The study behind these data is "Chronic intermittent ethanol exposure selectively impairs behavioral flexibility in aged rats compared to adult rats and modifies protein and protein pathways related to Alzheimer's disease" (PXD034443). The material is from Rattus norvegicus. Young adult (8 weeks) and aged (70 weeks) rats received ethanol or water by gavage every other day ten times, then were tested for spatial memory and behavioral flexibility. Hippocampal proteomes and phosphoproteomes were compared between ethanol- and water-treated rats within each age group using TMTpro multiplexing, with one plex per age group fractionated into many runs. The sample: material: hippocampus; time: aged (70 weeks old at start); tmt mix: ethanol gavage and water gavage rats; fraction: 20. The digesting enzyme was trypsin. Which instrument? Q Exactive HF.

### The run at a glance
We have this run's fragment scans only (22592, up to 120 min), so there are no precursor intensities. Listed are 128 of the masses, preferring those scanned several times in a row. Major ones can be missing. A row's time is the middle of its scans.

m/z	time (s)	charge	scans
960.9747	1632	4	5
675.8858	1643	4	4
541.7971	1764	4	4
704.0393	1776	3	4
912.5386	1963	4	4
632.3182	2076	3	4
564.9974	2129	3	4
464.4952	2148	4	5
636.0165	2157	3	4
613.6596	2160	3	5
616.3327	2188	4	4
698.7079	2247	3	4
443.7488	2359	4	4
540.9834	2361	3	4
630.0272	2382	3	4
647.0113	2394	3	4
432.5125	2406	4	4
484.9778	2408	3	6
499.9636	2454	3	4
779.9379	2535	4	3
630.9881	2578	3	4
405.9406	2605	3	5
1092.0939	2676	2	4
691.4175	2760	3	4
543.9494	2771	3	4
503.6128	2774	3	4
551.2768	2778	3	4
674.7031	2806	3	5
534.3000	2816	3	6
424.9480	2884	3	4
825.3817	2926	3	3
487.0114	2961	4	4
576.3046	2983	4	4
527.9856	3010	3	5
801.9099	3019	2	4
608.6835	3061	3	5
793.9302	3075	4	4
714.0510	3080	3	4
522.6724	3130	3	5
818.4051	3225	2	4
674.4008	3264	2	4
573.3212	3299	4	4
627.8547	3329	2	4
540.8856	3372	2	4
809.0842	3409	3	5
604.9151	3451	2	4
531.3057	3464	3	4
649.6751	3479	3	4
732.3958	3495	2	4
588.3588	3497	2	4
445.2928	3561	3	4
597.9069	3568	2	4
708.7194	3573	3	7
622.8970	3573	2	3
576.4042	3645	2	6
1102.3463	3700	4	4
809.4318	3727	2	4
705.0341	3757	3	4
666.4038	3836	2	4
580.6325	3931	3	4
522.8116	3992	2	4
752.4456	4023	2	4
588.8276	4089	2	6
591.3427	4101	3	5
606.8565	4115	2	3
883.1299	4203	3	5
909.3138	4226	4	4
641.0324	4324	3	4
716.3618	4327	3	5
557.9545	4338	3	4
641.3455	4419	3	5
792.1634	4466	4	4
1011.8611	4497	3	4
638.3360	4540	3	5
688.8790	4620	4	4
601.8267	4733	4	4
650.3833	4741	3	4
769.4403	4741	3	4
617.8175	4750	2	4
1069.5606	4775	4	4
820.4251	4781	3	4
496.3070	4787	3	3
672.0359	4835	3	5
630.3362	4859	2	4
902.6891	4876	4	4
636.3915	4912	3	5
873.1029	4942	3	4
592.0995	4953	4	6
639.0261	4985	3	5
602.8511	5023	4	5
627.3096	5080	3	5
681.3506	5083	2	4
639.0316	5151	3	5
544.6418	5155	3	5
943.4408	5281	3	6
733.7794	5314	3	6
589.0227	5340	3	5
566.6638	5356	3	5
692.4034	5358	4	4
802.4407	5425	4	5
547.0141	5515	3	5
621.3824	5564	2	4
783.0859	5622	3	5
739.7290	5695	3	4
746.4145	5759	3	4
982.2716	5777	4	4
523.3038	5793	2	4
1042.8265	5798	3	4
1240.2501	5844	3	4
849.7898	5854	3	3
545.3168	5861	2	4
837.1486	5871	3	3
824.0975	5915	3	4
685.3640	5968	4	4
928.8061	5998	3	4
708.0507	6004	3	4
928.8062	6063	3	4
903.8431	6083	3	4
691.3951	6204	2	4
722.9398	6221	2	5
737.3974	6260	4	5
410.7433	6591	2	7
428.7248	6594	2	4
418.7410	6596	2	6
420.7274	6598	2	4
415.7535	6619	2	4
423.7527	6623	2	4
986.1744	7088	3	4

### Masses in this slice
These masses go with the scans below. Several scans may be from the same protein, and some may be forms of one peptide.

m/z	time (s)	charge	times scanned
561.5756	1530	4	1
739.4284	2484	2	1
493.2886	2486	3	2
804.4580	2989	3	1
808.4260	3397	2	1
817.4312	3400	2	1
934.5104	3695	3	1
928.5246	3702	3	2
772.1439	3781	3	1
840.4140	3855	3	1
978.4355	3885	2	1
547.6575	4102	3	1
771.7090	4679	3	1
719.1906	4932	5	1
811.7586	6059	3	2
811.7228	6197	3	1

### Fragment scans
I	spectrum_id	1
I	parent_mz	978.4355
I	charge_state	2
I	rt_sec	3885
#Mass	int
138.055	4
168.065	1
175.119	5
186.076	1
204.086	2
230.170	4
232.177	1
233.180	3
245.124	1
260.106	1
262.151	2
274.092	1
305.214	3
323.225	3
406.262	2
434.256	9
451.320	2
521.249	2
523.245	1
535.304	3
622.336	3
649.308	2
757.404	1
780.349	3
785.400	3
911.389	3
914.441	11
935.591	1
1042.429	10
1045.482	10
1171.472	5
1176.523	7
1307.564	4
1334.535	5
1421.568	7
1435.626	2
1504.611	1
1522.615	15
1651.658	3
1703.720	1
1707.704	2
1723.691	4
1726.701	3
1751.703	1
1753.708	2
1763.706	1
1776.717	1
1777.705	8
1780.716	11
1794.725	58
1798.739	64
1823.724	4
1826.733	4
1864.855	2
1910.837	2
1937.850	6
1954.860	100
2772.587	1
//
Explained peaks: y1 175.119, y2-17 245.124, y2 262.151, whole tag 305.214, a1 406.262, b1 434.256, y4 521.249, b2 535.304, b3 622.336, y5 649.308, a4 757.404, y6 780.349, b4 785.400, y7 911.389, b5 914.441, y8 1042.429, b6 1045.482, y9 1171.472, b7 1176.523, b8 1307.564, y10 1334.535, y11 1421.568, b9 1435.626, y12-18 1504.611, y12 1522.615
Match: [TMTpro]-ETSYEMMMQC[Carbamidomethyl]VSR 99%

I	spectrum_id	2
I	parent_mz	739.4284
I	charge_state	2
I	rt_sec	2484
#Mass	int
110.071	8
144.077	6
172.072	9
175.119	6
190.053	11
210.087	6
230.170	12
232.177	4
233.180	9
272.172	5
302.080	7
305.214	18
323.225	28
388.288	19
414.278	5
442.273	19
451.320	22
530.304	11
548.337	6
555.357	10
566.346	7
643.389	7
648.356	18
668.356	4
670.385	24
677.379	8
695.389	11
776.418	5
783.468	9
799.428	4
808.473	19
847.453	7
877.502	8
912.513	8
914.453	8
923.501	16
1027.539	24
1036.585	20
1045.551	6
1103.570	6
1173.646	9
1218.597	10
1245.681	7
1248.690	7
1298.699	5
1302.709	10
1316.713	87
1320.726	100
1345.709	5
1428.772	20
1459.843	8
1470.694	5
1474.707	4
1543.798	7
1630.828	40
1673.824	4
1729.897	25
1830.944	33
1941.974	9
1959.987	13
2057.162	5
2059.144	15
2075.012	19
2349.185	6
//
Explained peaks: imm(H) 110.071, whole tag 305.214, a1 414.278, b1 442.273, y1 451.320, y2-18 548.337, b2 555.357, y2 566.346, b3 670.385, y3-18 677.379, y3 695.389, b4 783.468, y4 808.473, b5 912.513, y5 923.501, b6 1027.539, y6 1036.585
Match: [TMTpro]-HLDIEDK[TMTpro] 99%

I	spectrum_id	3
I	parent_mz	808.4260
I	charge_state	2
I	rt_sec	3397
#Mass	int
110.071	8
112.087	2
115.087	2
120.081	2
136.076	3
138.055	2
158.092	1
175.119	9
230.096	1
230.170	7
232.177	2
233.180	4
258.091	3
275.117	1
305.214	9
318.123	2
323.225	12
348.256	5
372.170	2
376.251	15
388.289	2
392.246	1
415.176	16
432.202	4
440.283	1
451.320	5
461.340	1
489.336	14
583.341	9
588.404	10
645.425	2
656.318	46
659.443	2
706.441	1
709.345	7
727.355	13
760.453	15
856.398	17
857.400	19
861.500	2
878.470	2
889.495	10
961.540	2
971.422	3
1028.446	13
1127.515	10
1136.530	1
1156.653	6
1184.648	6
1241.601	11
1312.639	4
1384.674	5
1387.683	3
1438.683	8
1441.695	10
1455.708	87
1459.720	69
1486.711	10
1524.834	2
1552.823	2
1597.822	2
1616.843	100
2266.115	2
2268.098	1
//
Explained peaks: imm(R-17) 112.087, y1-17 158.092, y1 175.119, whole tag 305.214, y2-17 318.123, a1 348.256, b1 376.251, y3-17 415.176, y3 432.202, a2 461.340, b2 489.336, b3 588.404, b4 645.425, y5 656.318, y6-18 709.345, y6 727.355, b5 760.453, y7 856.398, y7 isotope 857.400, a6 861.500, b6 889.495, y8 971.422, y9 1028.446, y10 1127.515, a9 1156.653, b9 1184.648
Match: [TMTpro]-ALVGDEAE[Dehydrated]LPC[Carbamidomethyl]R 85%

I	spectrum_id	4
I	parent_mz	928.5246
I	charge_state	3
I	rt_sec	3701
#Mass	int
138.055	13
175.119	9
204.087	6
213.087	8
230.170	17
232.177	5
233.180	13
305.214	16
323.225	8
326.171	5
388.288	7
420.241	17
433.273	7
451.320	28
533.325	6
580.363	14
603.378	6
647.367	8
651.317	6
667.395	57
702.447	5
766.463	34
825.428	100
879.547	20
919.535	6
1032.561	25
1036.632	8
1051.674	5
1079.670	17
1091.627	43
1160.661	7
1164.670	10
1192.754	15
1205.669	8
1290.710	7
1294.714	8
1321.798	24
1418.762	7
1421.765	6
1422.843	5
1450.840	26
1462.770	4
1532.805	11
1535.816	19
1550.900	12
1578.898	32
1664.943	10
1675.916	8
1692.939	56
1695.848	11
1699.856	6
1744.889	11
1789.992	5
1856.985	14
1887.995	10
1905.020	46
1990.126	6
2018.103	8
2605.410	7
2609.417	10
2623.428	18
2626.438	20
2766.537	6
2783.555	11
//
Explained peaks: internal PD 213.087, whole tag 305.214, internal PDI 326.171, b1 420.241, y1 451.320, b2 533.325, y2 580.363, b3 647.367, y3 667.395, y4 766.463, y5 879.547, a4 1051.674, b4 1079.670, y7 1091.627, b5 1192.754, y8 1205.669, b6 1321.798, a7 1422.843, b7 1450.840, y10 1462.770, a8 1550.900, b8 1578.898, a9 1664.943, b9-17 1675.916, b9 1692.939, b10 1789.992, b11-17 1887.995, b11 1905.020, b12 2018.103, p 2783.555
Match: [TMTpro]-DINK[TMTpro]LEEQNPDIVSEK[TMTpro] 99%

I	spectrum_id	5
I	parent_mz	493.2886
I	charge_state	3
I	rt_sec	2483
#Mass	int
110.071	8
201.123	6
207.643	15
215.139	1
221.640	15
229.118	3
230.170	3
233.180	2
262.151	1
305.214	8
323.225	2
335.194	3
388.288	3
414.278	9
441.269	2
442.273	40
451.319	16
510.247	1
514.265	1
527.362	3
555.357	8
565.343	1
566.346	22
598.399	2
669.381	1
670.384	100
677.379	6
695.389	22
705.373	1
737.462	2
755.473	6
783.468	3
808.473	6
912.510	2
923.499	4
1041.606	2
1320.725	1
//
Same neutral mass as scan 2, at another charge and at about the same time. Shared peaks include scan 2's b3, b4, b5, y1, y2, y3, y4 and y5.
Explained peaks: imm(H) 110.071, internal LD-28 201.123, b1^2+ 221.640, internal LD 229.118, whole tag 305.214, a1 414.278, b1 442.273, y1 451.319, a2 527.362, b2 555.357, y2 566.346, b3 670.384, y3-18 677.379, y3 695.389, a4 755.473, b4 783.468, y4 808.473, b5 912.510, y5 923.499
Match: [TMTpro]-HLDIEDK[TMTpro] 99%

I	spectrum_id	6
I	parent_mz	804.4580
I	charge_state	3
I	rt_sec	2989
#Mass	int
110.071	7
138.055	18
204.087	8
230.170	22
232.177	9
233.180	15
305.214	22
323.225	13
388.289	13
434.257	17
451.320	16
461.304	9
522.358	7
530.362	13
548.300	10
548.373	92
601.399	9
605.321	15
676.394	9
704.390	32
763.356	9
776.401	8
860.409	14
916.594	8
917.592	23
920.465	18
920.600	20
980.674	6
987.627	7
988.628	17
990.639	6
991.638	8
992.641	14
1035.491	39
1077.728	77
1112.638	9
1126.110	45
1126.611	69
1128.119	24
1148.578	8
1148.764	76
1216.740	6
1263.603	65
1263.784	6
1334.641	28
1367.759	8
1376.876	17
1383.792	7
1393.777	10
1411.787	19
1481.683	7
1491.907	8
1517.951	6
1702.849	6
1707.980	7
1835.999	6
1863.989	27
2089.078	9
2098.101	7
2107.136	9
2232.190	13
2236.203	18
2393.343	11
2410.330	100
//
Explained peaks: whole tag 305.214, b1 434.257, y1 451.320, y2-18 530.362, b2 548.300, y2 548.373, internal APK[TMTpro] 601.399, b3 605.321, a4 676.394, b4 704.390, b6 920.465, y3 980.674, b7 1035.491, y4 1077.728, b8 1148.578, y5 1148.764, b9 1263.603, y6 1263.784, b10 1334.641, y7 1376.876, y8 1491.907, y10 1707.980, a12 1835.999, b12 1863.989
Match: [TMTpro]-ENGVTDDLDAPK[TMTpro]PK[TMTpro] 99%

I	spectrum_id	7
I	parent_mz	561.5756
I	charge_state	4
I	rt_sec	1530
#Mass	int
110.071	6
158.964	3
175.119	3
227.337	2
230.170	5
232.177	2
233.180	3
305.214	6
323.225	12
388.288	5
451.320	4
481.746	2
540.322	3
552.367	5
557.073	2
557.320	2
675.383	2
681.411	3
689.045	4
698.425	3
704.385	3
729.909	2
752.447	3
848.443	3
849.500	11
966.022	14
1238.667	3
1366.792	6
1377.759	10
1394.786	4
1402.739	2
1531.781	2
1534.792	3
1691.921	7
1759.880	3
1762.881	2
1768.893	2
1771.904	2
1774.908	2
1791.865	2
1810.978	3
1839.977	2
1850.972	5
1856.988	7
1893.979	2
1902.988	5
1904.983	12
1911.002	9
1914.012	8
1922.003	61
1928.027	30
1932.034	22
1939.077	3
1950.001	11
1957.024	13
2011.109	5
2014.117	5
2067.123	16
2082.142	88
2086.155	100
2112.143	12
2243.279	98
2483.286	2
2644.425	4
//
Explained peaks: whole tag 305.214, y1 451.320, b5^2+ 481.746, y2 552.367, p-18^4+ 557.073, p-17^4+ 557.320, y3 681.411, y7^2+ 698.425, y4 752.447, b4 848.443, y5 849.500, a6 1366.792, b6-17 1377.759, b6 1394.786, b9 1691.921, p 2243.279
Match: [TMTpro]-EREENK[TMTpro]PAETK[TMTpro] 90%

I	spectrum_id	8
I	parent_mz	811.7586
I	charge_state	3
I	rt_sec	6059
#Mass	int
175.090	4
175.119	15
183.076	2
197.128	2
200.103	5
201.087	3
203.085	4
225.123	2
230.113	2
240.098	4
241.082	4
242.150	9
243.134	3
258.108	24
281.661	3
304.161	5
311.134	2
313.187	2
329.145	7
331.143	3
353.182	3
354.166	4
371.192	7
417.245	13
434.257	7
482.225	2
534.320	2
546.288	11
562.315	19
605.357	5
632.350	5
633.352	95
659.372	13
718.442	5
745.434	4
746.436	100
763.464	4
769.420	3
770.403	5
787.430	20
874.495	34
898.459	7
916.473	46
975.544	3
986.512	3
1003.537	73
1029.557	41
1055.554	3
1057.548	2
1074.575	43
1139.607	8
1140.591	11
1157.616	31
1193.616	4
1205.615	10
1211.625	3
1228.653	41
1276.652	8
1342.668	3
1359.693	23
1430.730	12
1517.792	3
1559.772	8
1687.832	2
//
Explained peaks: internal AM-28 175.090, y1 175.119, internal EA-18 183.076, internal QA 200.103, internal EA 201.087, internal AM 203.085, internal LE-18 225.123, internal QE-28 230.113, internal QE-18 240.098, internal LQ 242.150, internal LE 243.134, internal QE 258.108, y2 304.161, internal QEA-18 311.134, internal QAL 313.187, internal QEA 329.145, internal MAQ 331.143, internal LQE-18 353.182, internal LQE 371.192, y3 417.245, b1 434.257, a2 534.320, y4 546.288, b2 562.315, a3 605.357, b3 633.352, y5 659.372, a4 718.442, b4 746.436, y6-18 769.420, y6-17 770.403, y6 787.430, b5 874.495, y7-18 898.459, y7 916.473, a6 975.544, b6-17 986.512, b6 1003.537, y8 1029.557, b7-17 1057.548, b7 1074.575, y9-18 1139.607, y9-17 1140.591, y9 1157.616, b8 1205.615, y10-17 1211.625, y10 1228.653, b9 1276.652, y11-17 1342.668, y11 1359.693, y12 1430.730, b11 1517.792, y13 1559.772, y14 1687.832
Match: [TMTpro]-EQALQEAMAQLEQLELER 99%

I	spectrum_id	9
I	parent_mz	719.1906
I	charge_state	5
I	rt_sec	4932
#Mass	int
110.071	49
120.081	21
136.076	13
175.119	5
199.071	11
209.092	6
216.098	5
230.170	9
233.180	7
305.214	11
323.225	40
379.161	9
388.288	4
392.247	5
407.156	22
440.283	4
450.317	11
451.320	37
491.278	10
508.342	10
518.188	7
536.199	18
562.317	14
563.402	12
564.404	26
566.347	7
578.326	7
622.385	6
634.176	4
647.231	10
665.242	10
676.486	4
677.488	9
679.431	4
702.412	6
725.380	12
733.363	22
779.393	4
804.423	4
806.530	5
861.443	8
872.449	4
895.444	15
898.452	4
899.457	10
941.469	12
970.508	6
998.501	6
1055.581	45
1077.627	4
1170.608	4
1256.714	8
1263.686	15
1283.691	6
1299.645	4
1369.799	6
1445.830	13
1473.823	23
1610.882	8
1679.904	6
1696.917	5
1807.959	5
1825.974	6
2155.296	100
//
Explained peaks: none made
Match: none found

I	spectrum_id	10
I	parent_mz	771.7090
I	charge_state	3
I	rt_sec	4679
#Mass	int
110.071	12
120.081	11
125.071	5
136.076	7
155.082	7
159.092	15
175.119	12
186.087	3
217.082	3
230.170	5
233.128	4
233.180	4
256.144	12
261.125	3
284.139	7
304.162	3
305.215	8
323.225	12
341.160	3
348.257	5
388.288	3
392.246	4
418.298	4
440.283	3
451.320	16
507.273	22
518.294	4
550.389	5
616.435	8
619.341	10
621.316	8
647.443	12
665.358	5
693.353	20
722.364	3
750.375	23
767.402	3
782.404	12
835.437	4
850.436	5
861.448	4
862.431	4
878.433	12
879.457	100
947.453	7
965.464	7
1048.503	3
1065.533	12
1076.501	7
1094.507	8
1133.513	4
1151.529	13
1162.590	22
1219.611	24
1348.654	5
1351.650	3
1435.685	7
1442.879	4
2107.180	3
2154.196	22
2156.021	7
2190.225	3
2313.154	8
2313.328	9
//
Explained peaks: imm(Y) 136.076, internal GP 155.082, imm(W) 159.092, y1 175.119, internal GQ 186.087, internal SE 217.082, internal PY-28 233.128, internal PW-28 256.144, internal PY 261.125, internal PW 284.139, y2 304.162, whole tag 305.215, internal GPW 341.160, b1 392.246, b2 507.273, y4 518.294, y5 619.341, a3 665.358, b3 693.353, b4 750.375, y6 782.404, a5 850.436, y7-18 861.448, y7-17 862.431, b5 878.433, y7 879.457, b6-18 947.453, b6 965.464, y8-17 1048.503, y8 1065.533, b7-18 1076.501, b7 1094.507, b8-18 1133.513, b8 1151.529, y9 1162.590, y10 1219.611, y11 1348.654, y12 1435.685
Match: [TMTpro]-SDWGQSEGPWPYTTLER 99%

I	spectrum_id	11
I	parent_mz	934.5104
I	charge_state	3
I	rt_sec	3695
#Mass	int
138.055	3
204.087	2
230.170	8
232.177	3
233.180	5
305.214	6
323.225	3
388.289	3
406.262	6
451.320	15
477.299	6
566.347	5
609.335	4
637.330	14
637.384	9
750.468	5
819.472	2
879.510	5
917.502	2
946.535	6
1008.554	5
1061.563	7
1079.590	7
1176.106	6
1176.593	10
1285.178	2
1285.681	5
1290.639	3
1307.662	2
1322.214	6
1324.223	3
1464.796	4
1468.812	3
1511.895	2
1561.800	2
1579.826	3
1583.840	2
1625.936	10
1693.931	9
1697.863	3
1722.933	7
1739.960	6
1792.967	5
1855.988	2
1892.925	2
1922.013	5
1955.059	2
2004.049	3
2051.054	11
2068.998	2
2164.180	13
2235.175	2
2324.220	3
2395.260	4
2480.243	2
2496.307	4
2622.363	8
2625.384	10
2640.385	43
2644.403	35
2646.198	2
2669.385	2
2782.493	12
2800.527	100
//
Explained peaks: whole tag 305.214, b1 406.262, y1 451.320, b2 477.299, y2 566.347, a3 609.335, b3 637.330, y3 637.384, y4 750.468, y5 879.510, b6 946.535, y6 1008.554, b7 1061.563, y7 1079.590, b16^2+ 1176.106, b8 1176.593, b9 1290.639, y8 1511.895, y9 1625.936, b10 1722.933, y11 1855.988, y12 1955.059
Match: [TMTpro]-TAC[Carbamidomethyl]PLVDDNK[TMTpro]AEEIADK[TMTpro] 99%

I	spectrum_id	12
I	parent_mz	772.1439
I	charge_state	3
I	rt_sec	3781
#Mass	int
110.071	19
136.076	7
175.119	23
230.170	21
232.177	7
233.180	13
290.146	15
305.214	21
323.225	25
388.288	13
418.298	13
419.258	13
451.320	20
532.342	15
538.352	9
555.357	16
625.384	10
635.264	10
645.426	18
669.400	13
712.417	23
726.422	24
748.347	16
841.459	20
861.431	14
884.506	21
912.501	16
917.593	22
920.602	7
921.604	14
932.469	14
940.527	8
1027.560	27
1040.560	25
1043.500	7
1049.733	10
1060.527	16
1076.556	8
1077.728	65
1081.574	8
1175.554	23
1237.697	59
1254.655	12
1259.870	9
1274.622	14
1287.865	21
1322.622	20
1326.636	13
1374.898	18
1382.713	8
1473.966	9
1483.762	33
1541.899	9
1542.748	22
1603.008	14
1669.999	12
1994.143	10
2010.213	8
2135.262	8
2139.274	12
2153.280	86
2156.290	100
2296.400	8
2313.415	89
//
Explained peaks: whole tag 305.214, b1 419.258, y1 451.320, b2 532.342, y2 538.352, y3 625.384, b3 645.426, y4 712.417, y5 841.459, y6 940.527, y7 1027.560, a4 1049.733, b4 1077.728, y9 1237.697, a6 1259.870, b6 1287.865, b7 1374.898, b8 1473.966, b9 1603.008, y10 1669.999
Match: [TMTpro]-NLLK[TMTpro]PISVESSSK[TMTpro] 99%

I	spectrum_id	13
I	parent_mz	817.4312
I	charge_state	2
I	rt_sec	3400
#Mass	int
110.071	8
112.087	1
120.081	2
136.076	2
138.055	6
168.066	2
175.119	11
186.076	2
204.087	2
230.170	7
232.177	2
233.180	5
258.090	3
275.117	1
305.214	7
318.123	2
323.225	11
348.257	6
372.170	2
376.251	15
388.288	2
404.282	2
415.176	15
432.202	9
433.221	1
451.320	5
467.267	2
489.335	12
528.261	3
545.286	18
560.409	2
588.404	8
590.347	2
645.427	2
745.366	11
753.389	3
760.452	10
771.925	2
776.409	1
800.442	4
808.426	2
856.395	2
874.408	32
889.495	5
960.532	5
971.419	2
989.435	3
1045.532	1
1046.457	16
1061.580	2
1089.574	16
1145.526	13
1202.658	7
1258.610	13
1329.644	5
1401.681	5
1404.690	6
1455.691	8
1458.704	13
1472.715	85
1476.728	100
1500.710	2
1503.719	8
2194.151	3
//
Compared with scan 3, the neutral mass is about 18.01 Da heavier. The peaks in common include that scan's b1, b2, b3, b4, b5, b6, y1 and y3. Moved by the same mass: that scan's b9 to 1202.658, y6 to 745.366, y7 to 874.408, y8 to 989.435, y9 to 1046.457.
Explained peaks: imm(R-17) 112.087, y1 175.119, internal PC[Carbamidomethyl] 258.090, whole tag 305.214, y2-17 318.123, a1 348.257, b1 376.251, y3-17 415.176, y3 432.202, b2 489.335, y4-17 528.261, y4 545.286, a3 560.409, b3 588.404, b4 645.427, y6 745.366, b5 760.452, p-18^2+ 808.426, y7-18 856.395, y7 874.408, b6 889.495, b7 960.532, y8-18 971.419, y8 989.435, y9 1046.457, a8 1061.580, b8 1089.574, y10 1145.526, b9 1202.658, y11 1258.610
Match: [TMTpro]-ALVGDEAELPC[Carbamidomethyl]R 99%

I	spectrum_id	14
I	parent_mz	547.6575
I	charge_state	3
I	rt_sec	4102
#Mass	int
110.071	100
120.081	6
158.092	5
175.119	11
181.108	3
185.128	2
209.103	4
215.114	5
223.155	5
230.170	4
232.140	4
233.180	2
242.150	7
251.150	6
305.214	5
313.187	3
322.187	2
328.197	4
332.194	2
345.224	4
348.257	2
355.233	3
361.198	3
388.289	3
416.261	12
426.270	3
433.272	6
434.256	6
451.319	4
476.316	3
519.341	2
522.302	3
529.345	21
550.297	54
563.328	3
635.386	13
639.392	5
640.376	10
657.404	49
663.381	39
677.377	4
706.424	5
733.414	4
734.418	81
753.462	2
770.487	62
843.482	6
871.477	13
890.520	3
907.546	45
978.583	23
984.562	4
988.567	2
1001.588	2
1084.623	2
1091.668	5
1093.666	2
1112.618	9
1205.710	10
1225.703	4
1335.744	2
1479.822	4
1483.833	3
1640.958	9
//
Explained peaks: imm(H) 110.071, y1-17 158.092, y1 175.119, internal AH-28 181.108, internal IA 185.128, internal AH 209.103, y2-17 215.114, internal HL-28 223.155, y2 232.140, internal LQ 242.150, internal HL 251.150, whole tag 305.214, internal QLA 313.187, internal IAH 322.187, y3-17 328.197, y3 345.224, internal LQL 355.233, y4 416.261, internal LQLA 426.270, a2 522.302, y5 529.345, b2 550.297, a3 635.386, y6-17 640.376, y6 657.404, b3 663.381, a4 706.424, b4 734.418, y7-17 753.462, y7 770.487, a5 843.482, b5 871.477, y8-17 890.520, y8 907.546, y9 978.583, b6 984.562, a7 1084.623, y10 1091.668, b7 1112.618, y11 1205.710, b8 1225.703, p 1640.958
Match: [TMTpro]-MNIAHLQLALGR 99%

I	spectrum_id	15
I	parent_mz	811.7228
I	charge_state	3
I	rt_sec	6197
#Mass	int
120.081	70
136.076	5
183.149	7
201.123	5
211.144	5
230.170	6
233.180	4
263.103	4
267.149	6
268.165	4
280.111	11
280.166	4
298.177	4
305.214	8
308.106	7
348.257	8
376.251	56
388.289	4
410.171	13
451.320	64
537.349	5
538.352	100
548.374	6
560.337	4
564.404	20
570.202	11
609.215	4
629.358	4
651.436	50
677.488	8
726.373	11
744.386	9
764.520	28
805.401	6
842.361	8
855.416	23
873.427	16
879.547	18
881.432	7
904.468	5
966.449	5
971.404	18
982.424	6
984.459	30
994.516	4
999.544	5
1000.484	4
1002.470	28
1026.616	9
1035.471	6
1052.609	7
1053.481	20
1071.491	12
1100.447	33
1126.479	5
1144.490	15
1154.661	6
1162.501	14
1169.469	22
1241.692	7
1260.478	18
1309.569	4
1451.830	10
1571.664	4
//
Explained peaks: imm(F) 120.081, internal LS 201.123, internal FD 263.103, internal C[Carbamidomethyl]F-28 280.111, whole tag 305.214, internal C[Carbamidomethyl]F 308.106, a1 348.257, b1 376.251, internal FFD 410.171, y1 451.320, y2 538.352, b3 560.337, internal C[Carbamidomethyl]FFD 570.202, b4-98 629.358, y3 651.436, b5-98 744.386, y4 764.520, b5 842.361, b6-98 873.427, y5 879.547, b6 971.404, b7-98 1002.470, y6 1026.616, b7 1100.447, b8-98 1162.501, b8 1260.478, b9-98 1309.569, b11-98 1571.664
Match: [TMTpro]-APSS[Phospho]DEEC[Carbamidomethyl]FFDLLSK[TMTpro] 95%

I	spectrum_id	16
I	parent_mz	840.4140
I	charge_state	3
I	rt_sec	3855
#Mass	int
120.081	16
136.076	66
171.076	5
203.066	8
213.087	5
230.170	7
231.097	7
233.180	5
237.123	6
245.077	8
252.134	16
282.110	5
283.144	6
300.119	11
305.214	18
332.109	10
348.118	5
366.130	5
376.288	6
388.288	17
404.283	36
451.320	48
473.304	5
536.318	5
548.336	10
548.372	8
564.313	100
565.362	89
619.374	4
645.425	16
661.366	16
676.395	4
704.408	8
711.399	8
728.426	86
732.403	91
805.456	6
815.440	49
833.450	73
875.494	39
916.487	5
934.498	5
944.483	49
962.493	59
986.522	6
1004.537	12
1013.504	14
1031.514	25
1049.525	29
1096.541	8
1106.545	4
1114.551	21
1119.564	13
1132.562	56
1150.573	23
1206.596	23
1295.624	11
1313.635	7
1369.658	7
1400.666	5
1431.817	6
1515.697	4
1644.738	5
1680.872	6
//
Explained peaks: imm(F) 120.081, imm(Y) 136.076, internal SD 203.066, internal TE-18 213.087, internal TE 231.097, internal DE 245.077, whole tag 305.214, internal SDE 332.109, internal YSD-18 348.118, internal YSD 366.130, a1 376.288, b1 404.283, y1 451.320, a2 536.318, y2-17 548.336, b2 564.313, y2 565.362, b3 661.366, a4 704.408, y3-17 711.399, y3 728.426, b4 732.403, a5 805.456, b5-18 815.440, b5 833.450, y4 875.494, a6 934.498, b6-18 944.483, b6 962.493, y5-18 986.522, y5 1004.537, b7-18 1031.514, b7 1049.525, y6 1119.564, b8-18 1132.562, b8 1150.573, y7 1206.596, b9-18 1295.624, b9 1313.635, y8 1369.658, b10 1400.666, b11 1515.697, b12 1644.738
Match: [TMTpro]-VC[Carbamidomethyl]PATESTYSDEFYNK[TMTpro] 99%

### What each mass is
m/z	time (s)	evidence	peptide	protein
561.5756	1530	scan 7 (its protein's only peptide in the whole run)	[TMTpro]-EREENK[TMTpro]PAETK[TMTpro]	Lima1 (rests on one peptide)
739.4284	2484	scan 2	[TMTpro]-HLDIEDK[TMTpro]	Chchd3
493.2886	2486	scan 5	[TMTpro]-HLDIEDK[TMTpro]	Chchd3
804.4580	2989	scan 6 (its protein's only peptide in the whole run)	[TMTpro]-ENGVTDDLDAPK[TMTpro]PK[TMTpro]	Ddx50 (rests on one peptide)
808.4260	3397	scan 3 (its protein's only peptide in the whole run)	[TMTpro]-ALVGDEAE[Dehydrated]LPC[Carbamidomethyl]R	Mog (rests on one peptide)
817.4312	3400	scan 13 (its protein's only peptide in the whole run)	[TMTpro]-ALVGDEAELPC[Carbamidomethyl]R	Mog (rests on one peptide)
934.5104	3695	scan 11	[TMTpro]-TAC[Carbamidomethyl]PLVDDNK[TMTpro]AEEIADK[TMTpro]	Astn2
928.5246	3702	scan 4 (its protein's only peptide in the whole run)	[TMTpro]-DINK[TMTpro]LEEQNPDIVSEK[TMTpro]	Jak1 (rests on one peptide)
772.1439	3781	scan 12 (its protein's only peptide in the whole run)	[TMTpro]-NLLK[TMTpro]PISVESSSK[TMTpro]	Cacybp (rests on one peptide)
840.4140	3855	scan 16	[TMTpro]-VC[Carbamidomethyl]PATESTYSDEFYNK[TMTpro]	Uba6
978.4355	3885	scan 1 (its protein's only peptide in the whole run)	[TMTpro]-ETSYEMMMQC[Carbamidomethyl]VSR	Mtch1 (rests on one peptide)
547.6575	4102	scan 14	[TMTpro]-MNIAHLQLALGR	Gpsm1
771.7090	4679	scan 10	[TMTpro]-SDWGQSEGPWPYTTLER	Astn2
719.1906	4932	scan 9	unassigned	-
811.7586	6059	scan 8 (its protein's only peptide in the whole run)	[TMTpro]-EQALQEAMAQLEQLELER	Swap70 (rests on one peptide)
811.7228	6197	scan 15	[TMTpro]-APSS[Phospho]DEEC[Carbamidomethyl]FFDLLSK[TMTpro]	Gpsm1

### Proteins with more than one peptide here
- Scans 10 and 11: 2 peptides of Astrotactin-2 (Astn2, A0A096MK06). These scans cover residues 567-583 and 1203-1219 of its 1354 residues.
- Scans 14 and 15: 2 peptides of G-protein-signaling modulator 1 (Gpsm1, Q9R080). These scans cover residues 370-381 and 488-502 of its 673 residues.